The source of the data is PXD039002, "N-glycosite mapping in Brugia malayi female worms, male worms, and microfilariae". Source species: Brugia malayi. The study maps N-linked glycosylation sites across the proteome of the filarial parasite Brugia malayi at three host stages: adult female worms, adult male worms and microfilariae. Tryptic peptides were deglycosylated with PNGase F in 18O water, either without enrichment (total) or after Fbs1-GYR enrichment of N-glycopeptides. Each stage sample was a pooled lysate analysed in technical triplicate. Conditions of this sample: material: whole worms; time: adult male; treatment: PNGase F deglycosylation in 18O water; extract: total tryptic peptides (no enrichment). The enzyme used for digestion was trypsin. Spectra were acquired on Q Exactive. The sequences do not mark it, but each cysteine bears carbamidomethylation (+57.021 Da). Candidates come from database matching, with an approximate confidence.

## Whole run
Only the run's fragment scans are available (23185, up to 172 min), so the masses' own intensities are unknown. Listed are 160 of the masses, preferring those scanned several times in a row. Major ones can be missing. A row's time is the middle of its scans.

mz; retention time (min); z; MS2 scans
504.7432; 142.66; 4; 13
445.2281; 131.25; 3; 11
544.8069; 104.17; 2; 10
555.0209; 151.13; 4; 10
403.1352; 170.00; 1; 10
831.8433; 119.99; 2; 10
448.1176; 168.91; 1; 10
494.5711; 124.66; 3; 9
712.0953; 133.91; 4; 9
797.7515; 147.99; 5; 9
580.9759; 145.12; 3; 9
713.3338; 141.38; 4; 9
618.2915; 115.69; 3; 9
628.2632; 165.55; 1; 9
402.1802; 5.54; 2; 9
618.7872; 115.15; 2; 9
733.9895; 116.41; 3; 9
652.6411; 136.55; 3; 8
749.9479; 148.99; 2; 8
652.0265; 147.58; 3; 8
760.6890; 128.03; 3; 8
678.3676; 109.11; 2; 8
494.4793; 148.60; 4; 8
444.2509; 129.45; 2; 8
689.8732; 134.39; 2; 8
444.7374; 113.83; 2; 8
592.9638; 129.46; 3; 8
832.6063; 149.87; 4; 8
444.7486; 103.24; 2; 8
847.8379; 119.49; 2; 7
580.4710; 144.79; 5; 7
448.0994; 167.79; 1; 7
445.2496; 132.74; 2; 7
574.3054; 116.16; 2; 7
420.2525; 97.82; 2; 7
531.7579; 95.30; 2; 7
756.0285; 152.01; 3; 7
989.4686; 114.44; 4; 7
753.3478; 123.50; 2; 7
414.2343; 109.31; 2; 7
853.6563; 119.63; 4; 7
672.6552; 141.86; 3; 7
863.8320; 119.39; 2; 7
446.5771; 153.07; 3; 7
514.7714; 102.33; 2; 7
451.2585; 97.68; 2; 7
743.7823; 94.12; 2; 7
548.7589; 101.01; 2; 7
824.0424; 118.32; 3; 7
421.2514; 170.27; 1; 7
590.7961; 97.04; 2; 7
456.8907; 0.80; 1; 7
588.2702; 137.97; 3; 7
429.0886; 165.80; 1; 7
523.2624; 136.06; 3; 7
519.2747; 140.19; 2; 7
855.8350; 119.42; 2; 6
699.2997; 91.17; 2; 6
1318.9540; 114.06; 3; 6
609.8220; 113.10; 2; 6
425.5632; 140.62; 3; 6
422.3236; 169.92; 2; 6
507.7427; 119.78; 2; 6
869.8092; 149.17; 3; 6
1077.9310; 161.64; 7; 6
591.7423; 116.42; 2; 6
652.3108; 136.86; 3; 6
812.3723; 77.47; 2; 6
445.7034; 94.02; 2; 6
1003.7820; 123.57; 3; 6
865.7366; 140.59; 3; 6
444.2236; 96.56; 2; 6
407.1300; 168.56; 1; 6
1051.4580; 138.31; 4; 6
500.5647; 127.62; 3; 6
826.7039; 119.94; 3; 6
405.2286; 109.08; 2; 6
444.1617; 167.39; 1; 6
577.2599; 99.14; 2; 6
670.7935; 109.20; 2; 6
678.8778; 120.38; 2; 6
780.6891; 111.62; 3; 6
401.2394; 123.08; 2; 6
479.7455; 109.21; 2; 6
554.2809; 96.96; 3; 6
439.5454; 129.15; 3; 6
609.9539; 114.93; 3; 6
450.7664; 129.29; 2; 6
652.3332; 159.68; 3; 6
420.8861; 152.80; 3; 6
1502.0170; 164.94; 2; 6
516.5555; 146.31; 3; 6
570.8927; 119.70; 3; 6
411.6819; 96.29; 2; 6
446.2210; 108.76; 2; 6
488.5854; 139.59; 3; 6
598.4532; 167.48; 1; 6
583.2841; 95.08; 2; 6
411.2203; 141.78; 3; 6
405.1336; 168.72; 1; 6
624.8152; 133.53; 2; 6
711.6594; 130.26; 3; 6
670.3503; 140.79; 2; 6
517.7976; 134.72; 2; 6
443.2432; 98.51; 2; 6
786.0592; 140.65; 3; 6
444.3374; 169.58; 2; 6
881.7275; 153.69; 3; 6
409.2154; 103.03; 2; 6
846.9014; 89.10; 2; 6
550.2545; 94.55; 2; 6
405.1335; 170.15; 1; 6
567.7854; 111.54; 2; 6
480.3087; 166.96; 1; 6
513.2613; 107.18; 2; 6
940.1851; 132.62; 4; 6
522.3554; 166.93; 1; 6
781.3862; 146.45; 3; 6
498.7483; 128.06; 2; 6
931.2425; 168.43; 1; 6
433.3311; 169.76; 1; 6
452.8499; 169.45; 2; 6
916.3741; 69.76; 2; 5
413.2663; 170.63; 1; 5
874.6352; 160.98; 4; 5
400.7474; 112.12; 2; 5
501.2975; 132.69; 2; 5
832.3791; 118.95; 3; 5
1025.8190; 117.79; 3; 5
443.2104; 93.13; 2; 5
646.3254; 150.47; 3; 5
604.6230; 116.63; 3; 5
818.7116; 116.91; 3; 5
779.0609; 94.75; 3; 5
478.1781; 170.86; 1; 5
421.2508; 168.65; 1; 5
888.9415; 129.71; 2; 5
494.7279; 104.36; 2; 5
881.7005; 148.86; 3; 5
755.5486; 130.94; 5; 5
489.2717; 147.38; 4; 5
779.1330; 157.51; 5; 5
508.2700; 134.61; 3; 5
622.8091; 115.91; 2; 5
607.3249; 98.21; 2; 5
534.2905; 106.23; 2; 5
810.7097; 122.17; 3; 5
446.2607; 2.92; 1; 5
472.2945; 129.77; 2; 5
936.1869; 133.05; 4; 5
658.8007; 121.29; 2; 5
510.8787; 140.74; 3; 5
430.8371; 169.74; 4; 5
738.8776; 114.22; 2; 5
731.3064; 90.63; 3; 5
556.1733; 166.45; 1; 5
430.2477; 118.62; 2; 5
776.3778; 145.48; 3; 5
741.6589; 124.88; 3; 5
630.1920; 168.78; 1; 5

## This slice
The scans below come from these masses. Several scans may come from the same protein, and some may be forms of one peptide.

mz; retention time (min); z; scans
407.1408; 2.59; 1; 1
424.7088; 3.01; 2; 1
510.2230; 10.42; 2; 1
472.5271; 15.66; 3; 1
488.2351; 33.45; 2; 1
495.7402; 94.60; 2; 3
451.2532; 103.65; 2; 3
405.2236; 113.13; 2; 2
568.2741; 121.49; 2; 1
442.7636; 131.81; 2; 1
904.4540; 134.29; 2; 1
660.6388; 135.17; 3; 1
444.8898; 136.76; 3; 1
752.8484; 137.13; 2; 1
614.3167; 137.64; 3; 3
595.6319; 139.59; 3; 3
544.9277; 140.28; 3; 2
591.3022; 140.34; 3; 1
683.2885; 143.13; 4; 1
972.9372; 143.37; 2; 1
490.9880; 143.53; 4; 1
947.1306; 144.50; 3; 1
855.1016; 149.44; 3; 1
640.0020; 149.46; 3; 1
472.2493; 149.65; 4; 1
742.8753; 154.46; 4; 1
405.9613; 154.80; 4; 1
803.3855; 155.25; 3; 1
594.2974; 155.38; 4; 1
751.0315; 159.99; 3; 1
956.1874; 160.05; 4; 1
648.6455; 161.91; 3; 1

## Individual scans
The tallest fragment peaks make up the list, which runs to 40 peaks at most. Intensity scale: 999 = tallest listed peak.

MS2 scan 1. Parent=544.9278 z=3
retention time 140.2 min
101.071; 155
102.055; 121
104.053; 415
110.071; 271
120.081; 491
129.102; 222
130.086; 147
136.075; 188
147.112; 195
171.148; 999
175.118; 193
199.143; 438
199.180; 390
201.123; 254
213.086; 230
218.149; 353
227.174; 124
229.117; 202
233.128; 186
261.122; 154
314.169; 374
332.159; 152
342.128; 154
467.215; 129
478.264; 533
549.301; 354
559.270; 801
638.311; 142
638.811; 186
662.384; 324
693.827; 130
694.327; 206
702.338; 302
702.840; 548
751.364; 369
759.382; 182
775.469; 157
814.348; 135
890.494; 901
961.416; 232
Assignment: MGSSHVSQFLPDEAK
Probability correct: 0.90
Source protein: BMA-UNC-44, isoform h (Bma-unc-44, A0A0J9XLP7)
Peak assignments: {"101.071": "Imm-Q", "102.055": "Imm-E", "104.053": "Imm-M", "110.071": "Imm-H", "120.081": "Imm-F", "129.102": "y1-H2O+", "130.086": "y1-NH3+", "147.112": "y1+", "201.123": "y2-NH3+", "218.149": "y2+", "342.128": "internal PDE", "559.270": "y5+", "751.364": "y14++", "814.348": "b8+", "961.416": "b9+"}
Probable second peptide in the scan: VVDLLAPYAK (2+), giving b2+ 199.143, b3+ 314.169, y4+ 478.264, y5+ 549.301, y6+ 662.384, y7+ 775.469, y8+ 890.494

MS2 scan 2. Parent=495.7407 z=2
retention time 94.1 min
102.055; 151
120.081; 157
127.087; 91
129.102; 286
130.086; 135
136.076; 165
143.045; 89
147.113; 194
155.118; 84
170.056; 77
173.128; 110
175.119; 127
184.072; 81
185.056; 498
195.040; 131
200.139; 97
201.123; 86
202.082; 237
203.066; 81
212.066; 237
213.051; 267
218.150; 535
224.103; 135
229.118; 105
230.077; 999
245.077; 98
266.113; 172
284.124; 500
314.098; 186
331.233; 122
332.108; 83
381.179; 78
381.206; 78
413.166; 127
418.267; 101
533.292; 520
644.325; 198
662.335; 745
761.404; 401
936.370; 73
Assignment: DNVEDSIAK
Probability correct: 0.99
Source protein: BMA-CNX-1, isoform a (bma-cnx-1, A0A0H5SQ26)
Peak assignments: {"102.055": "Imm-E", "129.102": "y1-H2O+", "130.086": "y1-NH3+", "147.113": "y1+", "185.056": "internal DS-H2O", "200.139": "y2-H2O+", "201.123": "y2-NH3+", "202.082": "a2+", "203.066": "internal DS", "212.066": "b2-H2O+", "213.051": "b2-NH3+", "218.150": "y2+", "229.118": "internal VE", "230.077": "b2+", "245.077": "internal ED", "314.098": "internal EDS-H2O", "331.233": "y3+", "332.108": "internal EDS", "381.206": "y7++", "418.267": "y4+", "533.292": "y5+", "644.325": "y6-H2O+", "662.335": "y6+", "761.404": "y7+"}

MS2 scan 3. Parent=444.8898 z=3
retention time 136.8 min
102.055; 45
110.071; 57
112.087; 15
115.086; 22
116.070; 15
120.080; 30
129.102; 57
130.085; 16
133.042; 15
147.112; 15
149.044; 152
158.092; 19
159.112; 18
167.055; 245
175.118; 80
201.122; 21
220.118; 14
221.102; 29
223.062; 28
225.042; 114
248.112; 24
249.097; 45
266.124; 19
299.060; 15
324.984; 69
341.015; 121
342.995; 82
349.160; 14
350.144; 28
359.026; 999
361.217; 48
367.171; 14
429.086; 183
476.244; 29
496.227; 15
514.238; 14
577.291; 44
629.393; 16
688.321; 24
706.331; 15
Assignment: QHTFIETDSVR
Probability correct: 0.99
Source protein: Coatomer subunit delta (bma-copd-1, A0A0K0J4R9)
Peak assignments: {"102.055": "Imm-E", "110.071": "Imm-H", "112.087": "Imm-R-NH3", "120.080": "Imm-F", "158.092": "y1-NH3+", "175.118": "y1+", "248.112": "b2-H2O+", "249.097": "b2-NH3+", "266.124": "b2+", "349.160": "b3-H2O+", "350.144": "b3-NH3+", "361.217": "y3+", "367.171": "b3+", "476.244": "y4+", "496.227": "b4-H2O+", "514.238": "b4+", "577.291": "y5+", "688.321": "y6-H2O+", "706.331": "y6+"}

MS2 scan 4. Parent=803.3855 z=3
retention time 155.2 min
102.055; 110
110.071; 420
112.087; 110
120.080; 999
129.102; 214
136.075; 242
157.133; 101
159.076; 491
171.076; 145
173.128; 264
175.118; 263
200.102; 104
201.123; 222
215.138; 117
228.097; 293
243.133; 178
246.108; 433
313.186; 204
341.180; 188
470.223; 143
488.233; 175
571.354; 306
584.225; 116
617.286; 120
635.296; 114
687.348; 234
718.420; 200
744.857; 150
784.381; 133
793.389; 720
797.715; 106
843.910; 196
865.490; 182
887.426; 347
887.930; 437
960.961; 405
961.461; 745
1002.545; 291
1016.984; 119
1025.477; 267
Assignment: TGSLEFSTPN[+0.9840]GQADHFFPVTVR
Probability correct: 0.98
Source protein: Coatomer subunit delta (bma-copd-1, A0A0K0J4R9)
Peak assignments: {"102.055": "Imm-E", "110.071": "Imm-H", "112.087": "Imm-R-NH3", "120.080": "Imm-F", "159.076": "b2+", "173.128": "internal SL-CO", "175.118": "y1+", "200.102": "internal QA", "201.123": "internal SL", "215.138": "internal LE-CO", "228.097": "b3-H2O+", "243.133": "internal LE", "246.108": "b3+", "341.180": "b4-H2O+", "470.223": "b5-H2O+", "488.233": "b5+", "571.354": "y5+", "584.225": "internal PN[+0.9840]GQAD", "617.286": "b6-H2O+", "635.296": "b6+", "687.348": "y12++", "718.420": "y6+", "744.857": "y13++", "784.381": "y14-H2O++", "793.389": "y14++", "797.715": "precursor-NH3+++", "843.910": "y15++", "865.490": "y7+", "887.426": "y16++", "887.930": "y16++ isotope", "960.961": "y17++", "961.461": "y17++ isotope", "1002.545": "y8+", "1025.477": "y18++"}

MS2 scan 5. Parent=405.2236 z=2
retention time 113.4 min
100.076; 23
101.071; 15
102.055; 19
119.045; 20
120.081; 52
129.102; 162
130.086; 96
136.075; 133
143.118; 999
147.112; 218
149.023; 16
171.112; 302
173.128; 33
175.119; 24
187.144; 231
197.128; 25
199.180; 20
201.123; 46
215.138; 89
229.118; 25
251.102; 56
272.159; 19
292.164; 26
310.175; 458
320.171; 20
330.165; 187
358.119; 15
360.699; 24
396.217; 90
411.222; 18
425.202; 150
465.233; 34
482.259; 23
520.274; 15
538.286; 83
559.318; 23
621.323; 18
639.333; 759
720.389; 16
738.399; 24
Assignment: AVTLDYK
Probability correct: 0.99
Source protein: BMA-CNX-1, isoform a (bma-cnx-1, A0A0H5SQ26)
Peak assignments: {"129.102": "y1-H2O+", "130.086": "y1-NH3+", "136.075": "Imm-Y", "143.118": "a2+", "147.112": "y1+", "171.112": "b2+", "173.128": "internal VT-CO", "187.144": "internal TL-CO", "197.128": "internal TL-H2O", "201.123": "internal VT", "215.138": "internal TL", "229.118": "internal LD", "272.159": "b3+", "292.164": "y2-H2O+", "310.175": "y2+", "320.171": "y5++", "330.165": "internal TLD", "360.699": "y6-H2O++", "396.217": "precursor-H2O++", "425.202": "y3+", "482.259": "b5-H2O+", "520.274": "y4-H2O+", "538.286": "y4+", "621.323": "y5-H2O+", "639.333": "y5+", "720.389": "y6-H2O+", "738.399": "y6+"}

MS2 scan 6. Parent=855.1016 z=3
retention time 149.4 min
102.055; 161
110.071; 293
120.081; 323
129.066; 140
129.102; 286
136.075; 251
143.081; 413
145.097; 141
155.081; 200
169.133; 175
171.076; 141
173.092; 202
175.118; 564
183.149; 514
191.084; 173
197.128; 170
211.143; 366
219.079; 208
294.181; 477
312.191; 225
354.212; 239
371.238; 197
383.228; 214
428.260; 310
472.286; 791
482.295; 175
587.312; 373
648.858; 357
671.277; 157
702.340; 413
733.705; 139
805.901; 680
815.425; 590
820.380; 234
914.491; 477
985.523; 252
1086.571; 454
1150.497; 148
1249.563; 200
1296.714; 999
Assignment: SMGSTATAISSSSVPLTAVIDDTPVR
Probability correct: 0.90
Source protein: Coatomer subunit delta (bma-copd-1, A0A0K0J4R9)
Peak assignments: {"145.097": "internal TA-CO", "155.081": "internal TA-H2O", "169.133": "internal VP-CO", "173.092": "internal TA", "175.118": "y1+", "183.149": "internal PL-CO", "191.084": "a2+", "197.128": "internal VP", "211.143": "internal PL", "219.079": "b2+", "294.181": "internal PLT-H2O", "312.191": "internal PLT", "354.212": "y3-NH3+", "371.238": "y3+", "383.228": "internal PLTA", "472.286": "y4+", "482.295": "internal PLTAV", "587.312": "y5+", "648.858": "y12++", "702.340": "y6+", "815.425": "y7+", "820.380": "b9+", "914.491": "y8+", "985.523": "y9+", "1086.571": "y10+", "1150.497": "b13-H2O+", "1249.563": "b14-H2O+", "1296.714": "y12+"}

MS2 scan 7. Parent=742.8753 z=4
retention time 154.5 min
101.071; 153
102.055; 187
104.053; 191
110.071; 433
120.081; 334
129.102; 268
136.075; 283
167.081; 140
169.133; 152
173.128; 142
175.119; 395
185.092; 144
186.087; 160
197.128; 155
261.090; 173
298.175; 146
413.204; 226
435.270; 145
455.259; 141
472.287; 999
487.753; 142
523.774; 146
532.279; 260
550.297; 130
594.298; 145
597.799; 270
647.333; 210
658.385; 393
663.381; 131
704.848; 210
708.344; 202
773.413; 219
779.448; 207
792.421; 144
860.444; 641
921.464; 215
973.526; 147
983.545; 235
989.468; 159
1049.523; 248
Assignment: KAQHEPVTTAMVDPSLDSSLSDSVPVTR selected as M+1
Probability correct: 0.90
Source protein: BMA-UNC-44, isoform h (Bma-unc-44, A0A0J9XLP7)
Peak assignments: {"101.071": "Imm-Q", "102.055": "Imm-E", "104.053": "Imm-M", "110.071": "Imm-H", "167.081": "internal PS-H2O", "169.133": "internal PV-CO", "175.119": "y1+", "185.092": "internal PS", "197.128": "internal PV", "298.175": "internal PVT", "413.204": "internal DPSL", "455.259": "y4-NH3+", "472.287": "y4+", "487.753": "b9-H2O++", "532.279": "b10++", "594.298": "b5+", "597.799": "b11++", "647.333": "b12++", "658.385": "y6+", "704.848": "b13++", "773.413": "y7+", "860.444": "y8+", "973.526": "y9+", "989.468": "b19-NH3++"}

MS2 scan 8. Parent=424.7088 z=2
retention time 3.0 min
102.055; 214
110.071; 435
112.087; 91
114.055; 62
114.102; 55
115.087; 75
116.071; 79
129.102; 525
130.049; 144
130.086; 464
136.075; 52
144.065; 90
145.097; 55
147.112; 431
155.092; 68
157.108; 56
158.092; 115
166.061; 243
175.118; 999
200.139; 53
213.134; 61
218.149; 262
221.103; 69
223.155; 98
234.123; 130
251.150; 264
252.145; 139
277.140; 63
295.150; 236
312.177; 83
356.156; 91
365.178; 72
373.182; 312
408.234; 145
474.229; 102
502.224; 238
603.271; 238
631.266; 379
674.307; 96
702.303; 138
Assignment: RTDEEAK
Probability correct: 0.95
Source protein: a variant or close relative of BMA-UNC-44, isoform h (Bma-unc-44, A0A0J9XLP7)
Peak assignments: {"102.055": "Imm-E", "112.087": "Imm-R-NH3", "129.102": "y1-H2O+", "130.086": "y1-NH3+", "147.112": "y1+", "200.139": "y2-H2O+", "218.149": "y2+", "356.156": "b3-NH3+", "373.182": "b3+", "474.229": "a4+", "502.224": "b4+", "603.271": "a5+", "631.266": "b5+", "674.307": "a6+", "702.303": "b6+"}

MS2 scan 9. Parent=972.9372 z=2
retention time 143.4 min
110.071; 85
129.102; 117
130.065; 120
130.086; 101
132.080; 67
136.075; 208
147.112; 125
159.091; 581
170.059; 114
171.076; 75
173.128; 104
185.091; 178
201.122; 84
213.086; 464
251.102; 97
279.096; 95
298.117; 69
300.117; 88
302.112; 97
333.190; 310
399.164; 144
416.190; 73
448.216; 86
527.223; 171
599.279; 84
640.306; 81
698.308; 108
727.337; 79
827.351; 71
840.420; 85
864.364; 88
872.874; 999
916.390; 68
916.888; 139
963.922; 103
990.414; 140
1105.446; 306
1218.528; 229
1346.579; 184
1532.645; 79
Assignment: LSPDWQIDYESYDWK
Probability correct: 0.99
Source protein: eEF-1B gamma (bma-eef-1g, A0A1P6BXP9)
Peak assignments: {"129.102": "y1-H2O+", "130.086": "y1-NH3+", "136.075": "Imm-Y", "147.112": "y1+", "159.091": "Imm-W", "173.128": "a2+", "185.091": "internal SP", "201.122": "b2+", "213.086": "internal PD", "251.102": "internal SY", "279.096": "internal DY", "300.117": "internal SPD", "302.112": "internal DW", "333.190": "y2+", "399.164": "internal PDW", "448.216": "y3+", "527.223": "internal PDWQ", "599.279": "b5+", "640.306": "internal PDWQI", "698.308": "y5+", "727.337": "b6+", "827.351": "y6+", "840.420": "b7+", "864.364": "y13-NH3++", "872.874": "y13++", "916.390": "y14++", "916.888": "y14++ isotope", "963.922": "precursor-H2O++", "990.414": "y7+", "1105.446": "y8+", "1218.528": "y9+", "1346.579": "y10+"}

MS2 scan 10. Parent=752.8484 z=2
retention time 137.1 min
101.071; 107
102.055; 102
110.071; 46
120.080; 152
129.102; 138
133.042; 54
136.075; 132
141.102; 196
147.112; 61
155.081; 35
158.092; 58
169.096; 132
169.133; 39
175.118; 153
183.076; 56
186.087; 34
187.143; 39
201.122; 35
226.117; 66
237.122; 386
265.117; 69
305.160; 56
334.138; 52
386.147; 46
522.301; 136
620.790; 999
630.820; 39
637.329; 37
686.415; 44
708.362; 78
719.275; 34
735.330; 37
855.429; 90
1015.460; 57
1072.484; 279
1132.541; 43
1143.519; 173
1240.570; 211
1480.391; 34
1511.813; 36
Assignment: TYPAGCFADVTFR
Probability correct: 0.99
Source protein: Bm1892 (bma-ahsa-1, A0A0H5SAB9)
Peak assignments: {"120.080": "Imm-F", "133.042": "Imm-C(cam)", "136.075": "Imm-Y", "141.102": "internal PA-CO", "158.092": "y1-NH3+", "169.096": "internal PA", "175.118": "y1+", "201.122": "internal VT", "226.117": "internal PAG", "237.122": "a2+", "265.117": "b2+", "305.160": "y2-NH3+", "334.138": "internal FAD", "386.147": "internal PAGC", "522.301": "y4+", "620.790": "y11++", "637.329": "y5+", "708.362": "y6+", "855.429": "y7+", "1015.460": "y8+", "1072.484": "y9+", "1143.519": "y10+", "1240.570": "y11+"}

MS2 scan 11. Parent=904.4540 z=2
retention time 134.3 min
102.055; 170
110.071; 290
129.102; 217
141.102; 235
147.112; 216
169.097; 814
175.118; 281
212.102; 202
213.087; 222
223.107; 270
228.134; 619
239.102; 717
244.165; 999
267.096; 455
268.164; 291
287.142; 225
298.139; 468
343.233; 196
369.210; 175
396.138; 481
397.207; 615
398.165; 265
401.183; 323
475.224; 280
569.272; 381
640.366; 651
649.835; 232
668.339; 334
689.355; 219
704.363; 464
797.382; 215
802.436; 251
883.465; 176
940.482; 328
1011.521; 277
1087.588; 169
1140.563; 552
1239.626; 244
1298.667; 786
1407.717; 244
Assignment: [+42.0106]-MINPAVEAGGWPAEVPK
Probability correct: 0.99
Source protein: BMA-UNC-44, isoform h (Bma-unc-44, A0A0J9XLP7)
Peak assignments: {"102.055": "Imm-E", "129.102": "y1-H2O+", "141.102": "internal PA-CO", "147.112": "y1+", "169.097": "internal PA", "212.102": "internal NP", "228.134": "internal IN", "244.165": "y2+", "268.164": "internal PAV", "287.142": "b2+", "298.139": "internal PAE", "343.233": "y3+", "397.207": "internal PAVE", "401.183": "b3+", "569.272": "b5+", "640.366": "y6+", "668.339": "b6+", "704.363": "y14++", "797.382": "b7+", "883.465": "y8+", "940.482": "y9+", "1011.521": "y10+", "1140.563": "y11+", "1239.626": "y12+", "1407.717": "y14+"}

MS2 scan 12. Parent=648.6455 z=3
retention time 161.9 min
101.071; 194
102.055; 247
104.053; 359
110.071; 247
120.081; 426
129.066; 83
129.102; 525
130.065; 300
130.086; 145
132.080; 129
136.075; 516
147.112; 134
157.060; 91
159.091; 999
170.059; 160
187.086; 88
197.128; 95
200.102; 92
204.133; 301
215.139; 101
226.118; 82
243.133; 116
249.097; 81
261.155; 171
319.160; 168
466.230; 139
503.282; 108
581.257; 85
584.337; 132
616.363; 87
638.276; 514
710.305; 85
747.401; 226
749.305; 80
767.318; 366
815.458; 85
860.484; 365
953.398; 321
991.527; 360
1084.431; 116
Assignment: KLVNEYLMWEGDFDGK
Probability correct: 0.99
Source protein: eEF-1B gamma (bma-eef-1g, A0A1P6BXP9)
Peak assignments: {"102.055": "Imm-E", "104.053": "Imm-M", "120.081": "Imm-F", "129.102": "y1-H2O+", "130.086": "y1-NH3+", "136.075": "Imm-Y", "147.112": "y1+", "159.091": "Imm-W", "204.133": "y2+", "319.160": "y3+", "466.230": "y4+", "581.257": "y5+", "584.337": "b5+", "638.276": "y6+", "747.401": "b6+", "749.305": "y7-H2O+", "767.318": "y7+", "860.484": "b7+", "953.398": "y8+", "991.527": "b8+", "1084.431": "y9+"}
Probable second peptide in the scan: SDIQHELEELNDRLDEQGGATAAQIEINK (5+), giving y2+ 261.155, y4+ 503.282, y5+ 616.363, b6+ 710.305, y7+ 815.458

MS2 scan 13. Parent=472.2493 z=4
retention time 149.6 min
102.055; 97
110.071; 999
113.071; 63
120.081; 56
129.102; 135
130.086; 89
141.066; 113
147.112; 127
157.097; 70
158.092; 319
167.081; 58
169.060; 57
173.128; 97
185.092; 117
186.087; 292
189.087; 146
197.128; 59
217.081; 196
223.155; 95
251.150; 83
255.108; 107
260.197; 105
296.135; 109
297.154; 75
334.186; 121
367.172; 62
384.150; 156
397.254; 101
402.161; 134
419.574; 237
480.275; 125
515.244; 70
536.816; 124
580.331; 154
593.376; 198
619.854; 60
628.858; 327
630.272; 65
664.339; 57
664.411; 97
Assignment: NASEIDPSIASHAPVHIK
Probability correct: 0.99
Source protein: Coatomer subunit delta (bma-copd-1, A0A0K0J4R9)
Peak assignments: {"102.055": "Imm-E", "110.071": "Imm-H", "129.102": "y1-H2O+", "130.086": "y1-NH3+", "147.112": "y1+", "157.097": "internal PS-CO", "158.092": "a2+", "167.081": "internal PS-H2O", "169.060": "b2-NH3+", "185.092": "internal PS", "186.087": "b2+", "189.087": "internal SE-CO", "197.128": "internal PV", "217.081": "internal SE", "223.155": "internal HI-CO", "251.150": "internal HI", "255.108": "b3-H2O+", "260.197": "y2+", "296.135": "internal ASH", "334.186": "internal PVH", "367.172": "internal ASHA", "384.150": "b4-H2O+", "397.254": "y3+", "402.161": "b4+", "419.574": "y12+++", "480.275": "y9++", "515.244": "b5+", "536.816": "y10++", "580.331": "y11++", "593.376": "y5+", "619.854": "y12-H2O++", "628.858": "y12++", "630.272": "b6+", "664.411": "y6+"}

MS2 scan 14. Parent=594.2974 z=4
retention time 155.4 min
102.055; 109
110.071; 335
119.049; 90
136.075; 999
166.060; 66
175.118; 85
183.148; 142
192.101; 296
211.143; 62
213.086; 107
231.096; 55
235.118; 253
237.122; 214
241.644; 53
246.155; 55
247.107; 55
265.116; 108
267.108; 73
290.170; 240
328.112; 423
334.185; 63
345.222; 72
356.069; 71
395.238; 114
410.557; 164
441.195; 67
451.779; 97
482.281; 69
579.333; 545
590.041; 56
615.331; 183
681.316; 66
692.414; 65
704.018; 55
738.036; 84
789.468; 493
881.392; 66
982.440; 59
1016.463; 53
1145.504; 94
Assignment: YTEALHETAEPDDLPLPHVAR
Probability correct: 0.99
Source protein: BMA-UNC-44, isoform h (Bma-unc-44, A0A0J9XLP7)
Peak assignments: {"102.055": "Imm-E", "110.071": "Imm-H", "136.075": "Imm-Y", "175.118": "y1+", "183.148": "internal LP-CO", "211.143": "internal LP", "213.086": "internal PD", "231.096": "internal TE", "235.118": "internal PH", "237.122": "a2+", "241.644": "y4++", "246.155": "y2+", "247.107": "b2-H2O+", "265.116": "b2+", "267.108": "internal HE", "290.170": "y5++", "328.112": "internal PDD", "334.185": "internal PHV", "345.222": "y3+", "395.238": "y7++", "410.557": "y11+++", "441.195": "internal PDDL", "451.779": "y8++", "482.281": "y4+", "579.333": "y5+", "590.041": "precursor-NH3++++", "615.331": "y11++", "692.414": "y6+", "704.018": "y19+++", "789.468": "y7+", "1016.463": "b9+", "1145.504": "b10+"}

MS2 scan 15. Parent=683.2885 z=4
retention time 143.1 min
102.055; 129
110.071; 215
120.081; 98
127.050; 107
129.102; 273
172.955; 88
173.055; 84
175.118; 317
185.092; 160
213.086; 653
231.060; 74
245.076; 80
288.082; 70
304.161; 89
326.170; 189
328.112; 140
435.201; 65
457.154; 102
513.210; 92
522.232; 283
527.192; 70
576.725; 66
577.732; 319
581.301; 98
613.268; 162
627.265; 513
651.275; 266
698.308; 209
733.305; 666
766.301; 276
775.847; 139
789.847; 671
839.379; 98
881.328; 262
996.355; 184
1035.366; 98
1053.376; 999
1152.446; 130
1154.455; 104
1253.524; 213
Assignment: KTDESHPDDEVPDLVGDDDESMER
Probability correct: 0.99
Source protein: BMA-CNX-1, isoform a (bma-cnx-1, A0A0H5SQ26)
Peak assignments: {"102.055": "Imm-E", "110.071": "Imm-H", "173.055": "internal GD", "175.118": "y1+", "185.092": "internal PD-CO", "213.086": "internal PD", "231.060": "internal DD", "245.076": "internal DE", "288.082": "internal GDD", "304.161": "y2+", "326.170": "internal EVP", "328.112": "internal PDD", "435.201": "y3+", "457.154": "internal PDDE", "513.210": "b9++", "522.232": "y4+", "527.192": "y9++", "576.725": "y10++", "577.732": "b10++", "627.265": "b11++", "651.275": "y5+", "698.308": "b6+", "733.305": "b13++", "766.301": "y6+", "789.847": "b14++", "839.379": "b15++", "881.328": "y7+", "996.355": "y8+", "1035.366": "y9-H2O+", "1053.376": "y9+", "1152.446": "y10+", "1154.455": "b10+", "1253.524": "b11+"}

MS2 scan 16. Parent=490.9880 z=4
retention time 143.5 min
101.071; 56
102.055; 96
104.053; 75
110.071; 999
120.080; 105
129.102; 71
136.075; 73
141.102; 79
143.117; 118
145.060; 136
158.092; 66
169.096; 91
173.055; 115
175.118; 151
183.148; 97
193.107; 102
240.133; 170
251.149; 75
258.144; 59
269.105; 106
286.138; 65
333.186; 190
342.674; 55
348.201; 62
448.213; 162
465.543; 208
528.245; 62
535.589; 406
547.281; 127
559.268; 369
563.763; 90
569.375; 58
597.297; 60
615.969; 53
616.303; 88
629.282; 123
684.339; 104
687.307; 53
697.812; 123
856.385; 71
Assignment: N[+0.9840]GLAPLHMAAQGDHVDSAR
Probability correct: 0.98
Source protein: BMA-UNC-44, isoform h (Bma-unc-44, A0A0J9XLP7)
Peak assignments: {"101.071": "Imm-Q", "104.053": "Imm-M", "110.071": "Imm-H", "141.102": "internal AP-CO", "145.060": "a2+", "158.092": "y1-NH3+", "169.096": "internal AP", "173.055": "b2+", "175.118": "y1+", "251.149": "internal LH", "258.144": "a3+", "269.105": "internal HM", "286.138": "b3+", "333.186": "y3+", "342.674": "y6++", "348.201": "internal PLH", "448.213": "y4+", "465.543": "y13+++", "528.245": "y10++", "535.589": "y15+++", "547.281": "y5+", "559.268": "y16+++", "563.763": "y11++", "615.969": "y18+++", "616.303": "y18+++ isotope", "629.282": "y12++", "684.339": "y6+", "697.812": "y13++", "856.385": "y8+"}

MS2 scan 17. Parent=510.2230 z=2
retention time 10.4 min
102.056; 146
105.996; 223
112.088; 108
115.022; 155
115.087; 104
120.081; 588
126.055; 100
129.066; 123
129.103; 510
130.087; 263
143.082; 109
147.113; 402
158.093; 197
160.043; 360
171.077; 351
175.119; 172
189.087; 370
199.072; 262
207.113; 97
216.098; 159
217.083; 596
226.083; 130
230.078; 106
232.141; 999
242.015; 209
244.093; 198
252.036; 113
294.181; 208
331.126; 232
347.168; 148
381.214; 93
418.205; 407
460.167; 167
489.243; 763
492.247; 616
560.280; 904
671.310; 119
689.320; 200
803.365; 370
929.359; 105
Assignment: TDNEAAADGR
Probability correct: 0.99
Source protein: BMA-UNC-44, isoform h (Bma-unc-44, A0A0J9XLP7)
Peak assignments: {"102.056": "Imm-E", "112.088": "Imm-R-NH3", "115.087": "internal AA-CO", "143.082": "internal AA", "158.093": "y1-NH3+", "175.119": "y1+", "189.087": "a2+", "199.072": "b2-H2O+", "216.098": "internal NE-CO", "217.083": "b2+", "226.083": "internal NE-H2O", "230.078": "internal DN", "232.141": "y2+", "244.093": "internal NE", "331.126": "b3+", "347.168": "y3+", "418.205": "y4+", "460.167": "b4+", "489.243": "y5+", "560.280": "y6+", "671.310": "y7-H2O+", "689.320": "y7+", "803.365": "y8+"}

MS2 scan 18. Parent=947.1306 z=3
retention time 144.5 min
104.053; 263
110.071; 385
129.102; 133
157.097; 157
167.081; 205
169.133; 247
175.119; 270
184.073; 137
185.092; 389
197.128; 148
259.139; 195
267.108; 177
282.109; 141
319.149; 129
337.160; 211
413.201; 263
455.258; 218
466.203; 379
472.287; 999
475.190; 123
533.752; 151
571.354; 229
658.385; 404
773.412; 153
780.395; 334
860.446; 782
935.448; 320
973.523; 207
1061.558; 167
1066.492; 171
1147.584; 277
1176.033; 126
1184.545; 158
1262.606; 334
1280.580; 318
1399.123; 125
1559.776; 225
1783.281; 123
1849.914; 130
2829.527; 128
Assignment: AQHEPVTTAMVDPSLDSSLSDSVPVTR
Probability correct: 0.99
Source protein: BMA-UNC-44, isoform h (Bma-unc-44, A0A0J9XLP7)
Peak assignments: {"104.053": "Imm-M", "110.071": "Imm-H", "157.097": "internal PS-CO", "167.081": "internal PS-H2O", "169.133": "internal PV-CO", "175.119": "y1+", "185.092": "internal PS", "197.128": "internal PV", "259.139": "y2-NH3+", "267.108": "internal HE", "319.149": "b3-H2O+", "337.160": "b3+", "413.201": "internal DPSL", "455.258": "y4-NH3+", "466.203": "b4+", "472.287": "y4+", "533.752": "b10++", "571.354": "y5+", "658.385": "y6+", "773.412": "y7+", "780.395": "y15++", "860.446": "y8+", "935.448": "b9+", "973.523": "y9+", "1066.492": "b10+", "1147.584": "y11+", "1176.033": "b23-NH3++", "1184.545": "b23++", "1262.606": "y12+", "1280.580": "b12+", "1559.776": "y15+"}

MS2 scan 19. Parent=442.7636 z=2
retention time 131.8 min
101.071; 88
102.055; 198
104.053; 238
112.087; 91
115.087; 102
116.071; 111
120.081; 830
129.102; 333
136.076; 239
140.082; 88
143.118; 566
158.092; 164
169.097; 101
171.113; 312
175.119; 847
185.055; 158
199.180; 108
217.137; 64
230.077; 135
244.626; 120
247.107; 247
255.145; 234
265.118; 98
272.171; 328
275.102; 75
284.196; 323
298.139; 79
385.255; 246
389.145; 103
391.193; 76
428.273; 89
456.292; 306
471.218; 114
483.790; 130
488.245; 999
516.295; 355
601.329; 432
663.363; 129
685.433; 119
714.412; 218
Assignment: GLILPTDR
Probability correct: 0.99
Source protein: Bm1892 (bma-ahsa-1, A0A0H5SAB9)
Peak assignments: {"112.087": "Imm-R-NH3", "143.118": "a2+", "158.092": "y1-NH3+", "171.113": "b2+", "175.119": "y1+", "244.626": "y4++", "284.196": "b3+", "391.193": "y3+", "471.218": "y4-NH3+", "488.245": "y4+", "601.329": "y5+", "714.412": "y6+"}

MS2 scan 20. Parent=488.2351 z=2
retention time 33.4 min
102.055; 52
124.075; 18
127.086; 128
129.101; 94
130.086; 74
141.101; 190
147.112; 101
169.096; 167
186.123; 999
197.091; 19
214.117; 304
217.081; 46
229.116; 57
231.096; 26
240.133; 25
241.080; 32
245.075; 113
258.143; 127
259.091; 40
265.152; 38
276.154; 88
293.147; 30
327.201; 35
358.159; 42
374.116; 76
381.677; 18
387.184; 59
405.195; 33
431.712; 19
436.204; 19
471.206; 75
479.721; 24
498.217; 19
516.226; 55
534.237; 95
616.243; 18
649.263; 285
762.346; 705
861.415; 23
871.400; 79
Assignment: NVIDEEEK
Probability correct: 0.99
Source protein: BMA-CNX-1, isoform a (bma-cnx-1, A0A0H5SQ26)
Peak assignments: {"102.055": "Imm-E", "129.101": "y1-H2O+", "130.086": "y1-NH3+", "147.112": "y1+", "186.123": "a2+", "197.091": "b2-NH3+", "214.117": "b2+", "217.081": "internal DE-CO", "229.116": "internal ID", "231.096": "internal EE-CO", "241.080": "internal EE-H2O", "245.075": "internal DE", "258.143": "y2-H2O+", "259.091": "internal EE", "276.154": "y2+", "327.201": "b3+", "358.159": "internal IDE", "374.116": "internal DEE", "381.677": "y6++", "387.184": "y3-H2O+", "405.195": "y3+", "479.721": "precursor-NH3++", "516.226": "y4-H2O+", "534.237": "y4+", "649.263": "y5+", "762.346": "y6+", "861.415": "y7+"}

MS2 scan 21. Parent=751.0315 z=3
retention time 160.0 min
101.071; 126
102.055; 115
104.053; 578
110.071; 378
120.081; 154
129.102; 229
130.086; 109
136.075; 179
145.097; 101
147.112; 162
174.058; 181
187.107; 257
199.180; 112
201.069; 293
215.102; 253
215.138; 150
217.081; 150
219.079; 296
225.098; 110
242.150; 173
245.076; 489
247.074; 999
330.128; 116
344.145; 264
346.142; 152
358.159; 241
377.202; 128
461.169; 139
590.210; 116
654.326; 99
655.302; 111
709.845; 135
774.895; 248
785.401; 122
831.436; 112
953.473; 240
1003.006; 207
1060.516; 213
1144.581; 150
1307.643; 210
Assignment: MDVDEIIQYSTESHLITEK
Probability correct: 0.99
Source protein: Coatomer subunit delta (bma-copd-1, A0A0K0J4R9)
Peak assignments: {"101.071": "Imm-Q", "102.055": "Imm-E", "104.053": "Imm-M", "110.071": "Imm-H", "129.102": "y1-H2O+", "130.086": "y1-NH3+", "136.075": "Imm-Y", "147.112": "y1+", "187.107": "internal DV-CO", "215.102": "internal DV", "215.138": "internal IT", "217.081": "internal ES", "219.079": "a2+", "225.098": "internal SH", "242.150": "internal IQ", "245.076": "internal DE", "247.074": "b2+", "330.128": "internal DVD", "344.145": "internal VDE", "346.142": "b3+", "358.159": "internal DEI", "377.202": "y3+", "461.169": "b4+", "590.210": "b5+", "654.326": "y11++", "709.845": "y12-NH3++", "774.895": "y13++", "831.436": "y14++", "953.473": "y16++", "1003.006": "y17++", "1060.516": "y18++", "1144.581": "y10+", "1307.643": "y11+"}

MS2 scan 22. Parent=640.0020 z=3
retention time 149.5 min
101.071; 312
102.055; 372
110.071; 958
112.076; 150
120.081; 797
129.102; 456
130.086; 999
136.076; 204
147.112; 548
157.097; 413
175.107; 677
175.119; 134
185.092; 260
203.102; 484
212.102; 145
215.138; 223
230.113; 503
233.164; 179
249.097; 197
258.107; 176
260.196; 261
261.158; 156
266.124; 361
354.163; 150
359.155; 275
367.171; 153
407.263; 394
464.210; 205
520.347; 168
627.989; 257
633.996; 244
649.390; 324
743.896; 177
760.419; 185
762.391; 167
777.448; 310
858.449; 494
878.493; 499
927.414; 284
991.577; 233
Assignment: TTTQHQTELTQEIFLK
Probability correct: 0.99
Source protein: Methionine--tRNA ligase, cytoplasmic (bma-mars-1, A0A0H5S932)
Peak assignments: {"101.071": "Imm-Q", "102.055": "Imm-E", "110.071": "Imm-H", "120.081": "Imm-F", "129.102": "y1-H2O+", "130.086": "y1-NH3+", "147.112": "y1+", "175.107": "a2+", "185.092": "b2-H2O+", "203.102": "b2+", "212.102": "internal TQ-H2O", "215.138": "internal LT", "230.113": "internal TQ", "233.164": "internal IF-CO", "258.107": "internal QE", "260.196": "y2+", "261.158": "internal IF", "266.124": "internal QH", "359.155": "internal QTE", "367.171": "internal TQH", "407.263": "y3+", "464.210": "b8++", "520.347": "y4+", "633.996": "precursor-H2O+++", "649.390": "y5+", "743.896": "y12++", "760.419": "y6-NH3+", "777.448": "y6+", "858.449": "y14++", "878.493": "y7+", "927.414": "b8+", "991.577": "y8+"}

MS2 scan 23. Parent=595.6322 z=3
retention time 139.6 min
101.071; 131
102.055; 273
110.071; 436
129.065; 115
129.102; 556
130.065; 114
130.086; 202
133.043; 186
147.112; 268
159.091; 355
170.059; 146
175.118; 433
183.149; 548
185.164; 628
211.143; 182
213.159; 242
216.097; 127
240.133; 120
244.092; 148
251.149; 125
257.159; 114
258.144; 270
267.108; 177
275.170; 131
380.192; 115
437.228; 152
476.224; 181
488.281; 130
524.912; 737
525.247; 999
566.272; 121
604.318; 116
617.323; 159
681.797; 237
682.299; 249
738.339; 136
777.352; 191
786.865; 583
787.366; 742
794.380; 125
Assignment: IVPLNEEEQEKWDR
Probability correct: 0.90
Source protein: BMA-UNC-44, isoform h (Bma-unc-44, A0A0J9XLP7)
Peak assignments: {"101.071": "Imm-Q", "102.055": "Imm-E", "159.091": "Imm-W", "175.118": "y1+", "185.164": "a2+", "213.159": "b2+", "476.224": "y3+", "524.912": "y12+++", "525.247": "y12+++ isotope", "604.318": "y4+", "681.797": "y10++", "682.299": "y10++ isotope", "738.339": "y11++", "786.865": "y12++", "787.366": "y12++ isotope"}

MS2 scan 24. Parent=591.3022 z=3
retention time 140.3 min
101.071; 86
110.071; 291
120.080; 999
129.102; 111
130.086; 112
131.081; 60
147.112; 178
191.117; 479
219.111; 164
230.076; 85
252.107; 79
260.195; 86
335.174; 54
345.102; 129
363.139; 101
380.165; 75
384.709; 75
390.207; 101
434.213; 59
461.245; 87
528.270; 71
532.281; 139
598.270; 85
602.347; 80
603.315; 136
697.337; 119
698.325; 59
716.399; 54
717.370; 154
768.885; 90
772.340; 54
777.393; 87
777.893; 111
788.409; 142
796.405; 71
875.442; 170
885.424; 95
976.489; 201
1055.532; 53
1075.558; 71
Assignment: AFQNHVVTSADNDLIK
Probability correct: 0.99
Source protein: Bm1892 (bma-ahsa-1, A0A0H5SAB9)
Peak assignments: {"101.071": "Imm-Q", "110.071": "Imm-H", "120.080": "Imm-F", "129.102": "y1-H2O+", "130.086": "y1-NH3+", "147.112": "y1+", "191.117": "a2+", "219.111": "b2+", "230.076": "internal DN", "252.107": "internal NH", "260.195": "y2+", "345.102": "internal DND", "380.165": "internal QNH", "528.270": "b10++", "598.270": "b5+", "602.347": "y5+", "697.337": "b6+", "717.370": "y6+", "768.885": "y14-NH3++", "777.393": "y14++", "777.893": "y14++ isotope", "788.409": "y7+", "796.405": "b7+", "875.442": "y8+", "976.489": "y9+", "1075.558": "y10+"}

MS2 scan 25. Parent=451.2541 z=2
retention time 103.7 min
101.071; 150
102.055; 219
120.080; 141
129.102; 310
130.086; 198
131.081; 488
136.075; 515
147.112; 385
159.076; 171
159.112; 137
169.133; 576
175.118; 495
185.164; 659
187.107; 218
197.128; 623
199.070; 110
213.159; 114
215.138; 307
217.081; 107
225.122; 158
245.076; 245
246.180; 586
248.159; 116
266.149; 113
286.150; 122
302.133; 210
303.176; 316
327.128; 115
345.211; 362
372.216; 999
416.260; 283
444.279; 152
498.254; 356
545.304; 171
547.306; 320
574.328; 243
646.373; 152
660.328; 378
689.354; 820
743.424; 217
Assignment: SAPVSVDVK
Probability correct: 0.99
Source protein: Bm1892 (bma-ahsa-1, A0A0H5SAB9)
Peak assignments: {"129.102": "y1-H2O+", "130.086": "y1-NH3+", "131.081": "a2+", "147.112": "y1+", "159.076": "b2+", "246.180": "y2+", "302.133": "internal SVD", "372.216": "y7++", "498.254": "internal PVSVD", "547.306": "y5+", "646.373": "y6+", "743.424": "y7+"}

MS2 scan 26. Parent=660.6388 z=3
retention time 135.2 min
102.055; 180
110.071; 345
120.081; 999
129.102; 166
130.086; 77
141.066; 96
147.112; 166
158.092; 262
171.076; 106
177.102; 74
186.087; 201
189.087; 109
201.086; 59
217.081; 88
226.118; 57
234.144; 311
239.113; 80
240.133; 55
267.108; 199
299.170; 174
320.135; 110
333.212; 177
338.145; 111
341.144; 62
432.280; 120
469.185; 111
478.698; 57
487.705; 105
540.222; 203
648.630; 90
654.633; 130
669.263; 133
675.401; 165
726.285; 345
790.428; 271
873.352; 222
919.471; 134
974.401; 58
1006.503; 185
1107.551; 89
Assignment: HEAMAEGFTSEDGSVVVSK
Probability correct: 0.99
Source protein: BMA-UNC-44, isoform h (Bma-unc-44, A0A0J9XLP7)
Peak assignments: {"102.055": "Imm-E", "110.071": "Imm-H", "120.081": "Imm-F", "129.102": "y1-H2O+", "130.086": "y1-NH3+", "147.112": "y1+", "171.076": "internal TS-H2O", "189.087": "internal TS", "201.086": "internal EA", "217.081": "internal SE", "234.144": "y2+", "239.113": "a2+", "267.108": "b2+", "320.135": "b3-H2O+", "333.212": "y3+", "338.145": "b3+", "432.280": "y4+", "469.185": "b4+", "478.698": "b9-H2O++", "487.705": "b9++", "540.222": "b5+", "654.633": "precursor-H2O+++", "669.263": "b6+", "675.401": "y7+", "726.285": "b7+", "790.428": "y8+", "873.352": "b8+", "919.471": "y9+", "974.401": "b9+", "1006.503": "y10+", "1107.551": "y11+"}

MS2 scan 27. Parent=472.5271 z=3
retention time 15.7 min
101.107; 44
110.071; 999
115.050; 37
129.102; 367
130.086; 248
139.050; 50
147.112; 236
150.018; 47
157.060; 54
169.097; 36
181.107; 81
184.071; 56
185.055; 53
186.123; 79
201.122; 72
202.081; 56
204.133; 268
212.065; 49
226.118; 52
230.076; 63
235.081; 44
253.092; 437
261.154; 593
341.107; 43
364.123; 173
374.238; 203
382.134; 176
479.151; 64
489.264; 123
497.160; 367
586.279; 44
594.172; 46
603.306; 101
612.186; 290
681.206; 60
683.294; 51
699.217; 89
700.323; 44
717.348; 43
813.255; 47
Assignment: HDEDDSNNDLGGK
Probability correct: 0.99
Source protein: BMA-CNX-1, isoform a (bma-cnx-1, A0A0H5SQ26)
Peak assignments: {"101.107": "Imm-K", "110.071": "Imm-H", "115.050": "internal GG", "129.102": "y1-H2O+", "130.086": "y1-NH3+", "147.112": "y1+", "184.071": "internal SN-H2O", "186.123": "y2-H2O+", "202.081": "internal SN", "204.133": "y2+", "230.076": "internal ND", "235.081": "b2-H2O+", "253.092": "b2+", "261.154": "y3+", "341.107": "b6-H2O++", "364.123": "b3-H2O+", "374.238": "y4+", "382.134": "b3+", "479.151": "b4-H2O+", "489.264": "y5+", "497.160": "b4+", "586.279": "y6-NH3+", "594.172": "b5-H2O+", "603.306": "y6+", "612.186": "b5+", "681.206": "b6-H2O+", "699.217": "b6+", "700.323": "y7-NH3+", "717.348": "y7+", "813.255": "b7+"}

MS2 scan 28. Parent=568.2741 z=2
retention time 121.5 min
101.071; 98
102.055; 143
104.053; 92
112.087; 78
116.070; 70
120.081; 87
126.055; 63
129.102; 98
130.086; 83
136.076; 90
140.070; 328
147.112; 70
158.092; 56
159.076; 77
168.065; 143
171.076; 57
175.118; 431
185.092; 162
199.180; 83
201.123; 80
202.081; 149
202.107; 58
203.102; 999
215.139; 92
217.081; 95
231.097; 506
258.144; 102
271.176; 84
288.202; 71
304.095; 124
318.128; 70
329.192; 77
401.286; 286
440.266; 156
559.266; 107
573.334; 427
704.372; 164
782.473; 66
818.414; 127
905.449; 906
Assignment: TESNMGDLIR
Probability correct: 0.99
Source protein: a variant or close relative of BMA-UNC-44, isoform h (Bma-unc-44, A0A0J9XLP7)
Peak assignments: {"102.055": "Imm-E", "104.053": "Imm-M", "112.087": "Imm-R-NH3", "158.092": "y1-NH3+", "175.118": "y1+", "202.081": "internal SN", "203.102": "a2+", "217.081": "internal ES", "231.097": "b2+", "271.176": "y2-NH3+", "288.202": "y2+", "304.095": "internal MGD", "318.128": "b3+", "401.286": "y3+", "559.266": "precursor-H2O++", "573.334": "y5+", "704.372": "y6+", "818.414": "y7+", "905.449": "y8+"}

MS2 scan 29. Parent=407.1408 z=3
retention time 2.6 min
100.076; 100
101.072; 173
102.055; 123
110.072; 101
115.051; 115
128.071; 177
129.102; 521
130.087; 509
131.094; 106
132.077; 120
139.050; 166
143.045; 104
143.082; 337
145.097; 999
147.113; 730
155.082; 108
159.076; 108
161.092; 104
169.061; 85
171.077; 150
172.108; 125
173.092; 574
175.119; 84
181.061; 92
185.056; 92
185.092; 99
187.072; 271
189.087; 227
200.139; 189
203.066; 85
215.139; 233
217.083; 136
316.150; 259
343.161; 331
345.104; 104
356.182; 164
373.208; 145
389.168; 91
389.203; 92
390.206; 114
Assignment: no confident match

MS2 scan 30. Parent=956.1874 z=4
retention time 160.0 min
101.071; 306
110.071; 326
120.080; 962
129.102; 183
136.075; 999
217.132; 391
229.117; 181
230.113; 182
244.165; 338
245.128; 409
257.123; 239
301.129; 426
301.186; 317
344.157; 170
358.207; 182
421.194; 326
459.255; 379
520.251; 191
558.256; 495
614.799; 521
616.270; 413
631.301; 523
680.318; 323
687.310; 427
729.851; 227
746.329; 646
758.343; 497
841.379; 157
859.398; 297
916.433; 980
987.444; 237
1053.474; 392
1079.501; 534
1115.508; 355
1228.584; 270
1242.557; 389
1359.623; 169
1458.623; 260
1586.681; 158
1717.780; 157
Assignment: HYSEVAATQQLMVEEPFFQQSEYYGIDGDTGGPK
Probability correct: 0.99
Source protein: BMA-UNC-44, isoform h (Bma-unc-44, A0A0J9XLP7)
Peak assignments: {"101.071": "Imm-Q", "110.071": "Imm-H", "120.080": "Imm-F", "129.102": "y1-H2O+", "136.075": "Imm-Y", "217.132": "internal PF-CO", "229.117": "internal EV", "230.113": "internal TQ", "244.165": "y2+", "245.128": "internal PF", "257.123": "internal QQ", "301.129": "b2+", "301.186": "y3+", "344.157": "b6++", "358.207": "y4+", "421.194": "b8-H2O++", "459.255": "y5+", "520.251": "internal PFFQ", "558.256": "b10++", "614.799": "b11++", "616.270": "b5+", "631.301": "y7+", "680.318": "b12++", "687.310": "b6+", "729.851": "b13++", "746.329": "y8+", "758.343": "b7+", "841.379": "b8-H2O+", "859.398": "b8+", "916.433": "y10+", "987.444": "b9+", "1053.474": "y19++", "1079.501": "y11+", "1115.508": "b10+", "1228.584": "b11+", "1242.557": "y12+", "1359.623": "b12+", "1458.623": "y14+", "1586.681": "y15+", "1717.780": "y31++"}

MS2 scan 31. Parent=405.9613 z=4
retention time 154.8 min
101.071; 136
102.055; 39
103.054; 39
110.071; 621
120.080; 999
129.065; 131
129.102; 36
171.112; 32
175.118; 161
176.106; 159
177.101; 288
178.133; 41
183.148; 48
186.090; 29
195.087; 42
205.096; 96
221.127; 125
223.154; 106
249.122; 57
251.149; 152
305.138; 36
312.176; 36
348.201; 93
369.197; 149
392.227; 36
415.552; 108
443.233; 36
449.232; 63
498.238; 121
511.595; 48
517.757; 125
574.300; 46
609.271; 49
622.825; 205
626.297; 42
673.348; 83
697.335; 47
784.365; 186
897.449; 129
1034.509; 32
Assignment: AGFTPLHLSAQEGHR
Probability correct: 0.99
Source protein: BMA-UNC-44, isoform h (Bma-unc-44, A0A0J9XLP7)
Peak assignments: {"101.071": "a2+", "102.055": "Imm-E", "110.071": "Imm-H", "120.080": "Imm-F", "129.065": "b2+", "175.118": "y1+", "177.101": "internal GF-CO", "195.087": "internal GH", "205.096": "internal GF", "221.127": "internal FT-CO", "223.154": "internal LH-CO", "249.122": "internal FT", "251.149": "internal LH", "305.138": "y5-NH3++", "312.176": "y2+", "348.201": "internal PLH", "369.197": "y3+", "415.552": "y11+++", "449.232": "y8++", "498.238": "y4+", "517.757": "y9++", "574.300": "y10++", "609.271": "y5-NH3+", "622.825": "y11++", "626.297": "y5+", "673.348": "y12++", "697.335": "y6+", "784.365": "y7+", "897.449": "y8+", "1034.509": "y9+"}

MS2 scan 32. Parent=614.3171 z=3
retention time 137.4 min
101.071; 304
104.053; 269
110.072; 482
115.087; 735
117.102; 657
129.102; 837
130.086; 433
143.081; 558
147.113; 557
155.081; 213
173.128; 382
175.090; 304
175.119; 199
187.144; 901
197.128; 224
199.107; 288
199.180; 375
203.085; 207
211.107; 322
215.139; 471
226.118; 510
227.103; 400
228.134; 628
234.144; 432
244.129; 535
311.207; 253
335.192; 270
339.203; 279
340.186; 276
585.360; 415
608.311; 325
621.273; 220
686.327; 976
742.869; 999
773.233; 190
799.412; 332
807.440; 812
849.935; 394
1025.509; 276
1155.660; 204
Assignment: AATLLLQNEHNSDVTSK
Probability correct: 0.90
Source protein: BMA-UNC-44, isoform h (Bma-unc-44, A0A0J9XLP7)
Peak assignments: {"101.071": "Imm-Q", "110.072": "Imm-H", "115.087": "a2+", "129.102": "y1-H2O+", "130.086": "y1-NH3+", "143.081": "b2+", "147.113": "y1+", "187.144": "internal TL-CO", "197.128": "internal TL-H2O", "215.139": "internal TL", "226.118": "b3-H2O+", "234.144": "y2+", "244.129": "b3+", "335.192": "y3+", "339.203": "b4-H2O+", "608.311": "precursor-H2O+++", "621.273": "y11-NH3++", "686.327": "y12++", "742.869": "y13++", "799.412": "y14++", "849.935": "y15++"}

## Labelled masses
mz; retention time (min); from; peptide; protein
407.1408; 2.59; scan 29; unlabelled; -
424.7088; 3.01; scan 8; RTDEEAK; a variant or close relative of Bma-unc-44
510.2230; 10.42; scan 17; TDNEAAADGR; Bma-unc-44
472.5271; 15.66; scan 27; HDEDDSNNDLGGK; bma-cnx-1
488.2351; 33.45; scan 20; NVIDEEEK; bma-cnx-1
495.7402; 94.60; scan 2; DNVEDSIAK; bma-cnx-1
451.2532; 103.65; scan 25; SAPVSVDVK; bma-ahsa-1
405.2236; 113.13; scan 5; AVTLDYK; bma-cnx-1
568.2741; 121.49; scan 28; TESNMGDLIR; a variant or close relative of Bma-unc-44
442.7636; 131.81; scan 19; GLILPTDR; bma-ahsa-1
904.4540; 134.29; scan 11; [+42.0106]-MINPAVEAGGWPAEVPK; Bma-unc-44
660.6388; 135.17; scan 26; HEAMAEGFTSEDGSVVVSK; Bma-unc-44
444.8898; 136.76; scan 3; QHTFIETDSVR; bma-copd-1
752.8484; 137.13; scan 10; TYPAGCFADVTFR; bma-ahsa-1
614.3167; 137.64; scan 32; AATLLLQNEHNSDVTSK; Bma-unc-44
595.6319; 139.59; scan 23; IVPLNEEEQEKWDR; Bma-unc-44
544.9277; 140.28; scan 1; MGSSHVSQFLPDEAK; Bma-unc-44
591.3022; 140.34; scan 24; AFQNHVVTSADNDLIK; bma-ahsa-1
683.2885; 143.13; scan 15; KTDESHPDDEVPDLVGDDDESMER; bma-cnx-1
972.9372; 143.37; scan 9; LSPDWQIDYESYDWK; bma-eef-1g
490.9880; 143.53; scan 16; N[+0.9840]GLAPLHMAAQGDHVDSAR; Bma-unc-44
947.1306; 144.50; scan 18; AQHEPVTTAMVDPSLDSSLSDSVPVTR; Bma-unc-44
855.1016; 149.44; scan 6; SMGSTATAISSSSVPLTAVIDDTPVR; bma-copd-1
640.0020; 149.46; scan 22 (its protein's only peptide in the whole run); TTTQHQTELTQEIFLK; bma-mars-1 (rests on one peptide)
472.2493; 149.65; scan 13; NASEIDPSIASHAPVHIK; bma-copd-1
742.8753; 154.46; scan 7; KAQHEPVTTAMVDPSLDSSLSDSVPVTR selected as M+1; Bma-unc-44
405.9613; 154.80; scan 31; AGFTPLHLSAQEGHR; Bma-unc-44
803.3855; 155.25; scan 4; TGSLEFSTPN[+0.9840]GQADHFFPVTVR; bma-copd-1
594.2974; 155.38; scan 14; YTEALHETAEPDDLPLPHVAR; Bma-unc-44
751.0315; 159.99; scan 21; MDVDEIIQYSTESHLITEK; bma-copd-1
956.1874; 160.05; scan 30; HYSEVAATQQLMVEEPFFQQSEYYGIDGDTGGPK; Bma-unc-44
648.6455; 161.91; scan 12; KLVNEYLMWEGDFDGK; bma-eef-1g

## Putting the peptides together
- Scans 1, 7, 8, 11, 14, 16, 17, 18, 23, 26, 28, 30, 31 and 32: 14 peptides of BMA-UNC-44, isoform h (Bma-unc-44, A0A0J9XLP7) or of its close relatives.
- Scans 2, 5, 15, 20 and 27: 5 peptides of BMA-CNX-1, isoform a (bma-cnx-1, A0A0H5SQ26). These scans cover residues 32-52, 96-104 and 519-549 of its 606 residues.
- Scans 3, 4, 6, 13 and 21: 5 peptides of Coatomer subunit delta (bma-copd-1, A0A0K0J4R9). These scans cover residues 49-59, 183-208, 265-282, 455-476 and 494-512 of its 516 residues.
- Scans 9 and 12: 2 peptides of eEF-1B gamma (bma-eef-1g, A0A1P6BXP9). These scans cover residues 374-388 and 399-414 of its 423 residues.
- Scans 10, 19, 24 and 25: 4 peptides of Bm1892 (bma-ahsa-1, A0A0H5SAB9). These scans cover residues 164-171, 193-217 and 288-300 of its 348 residues.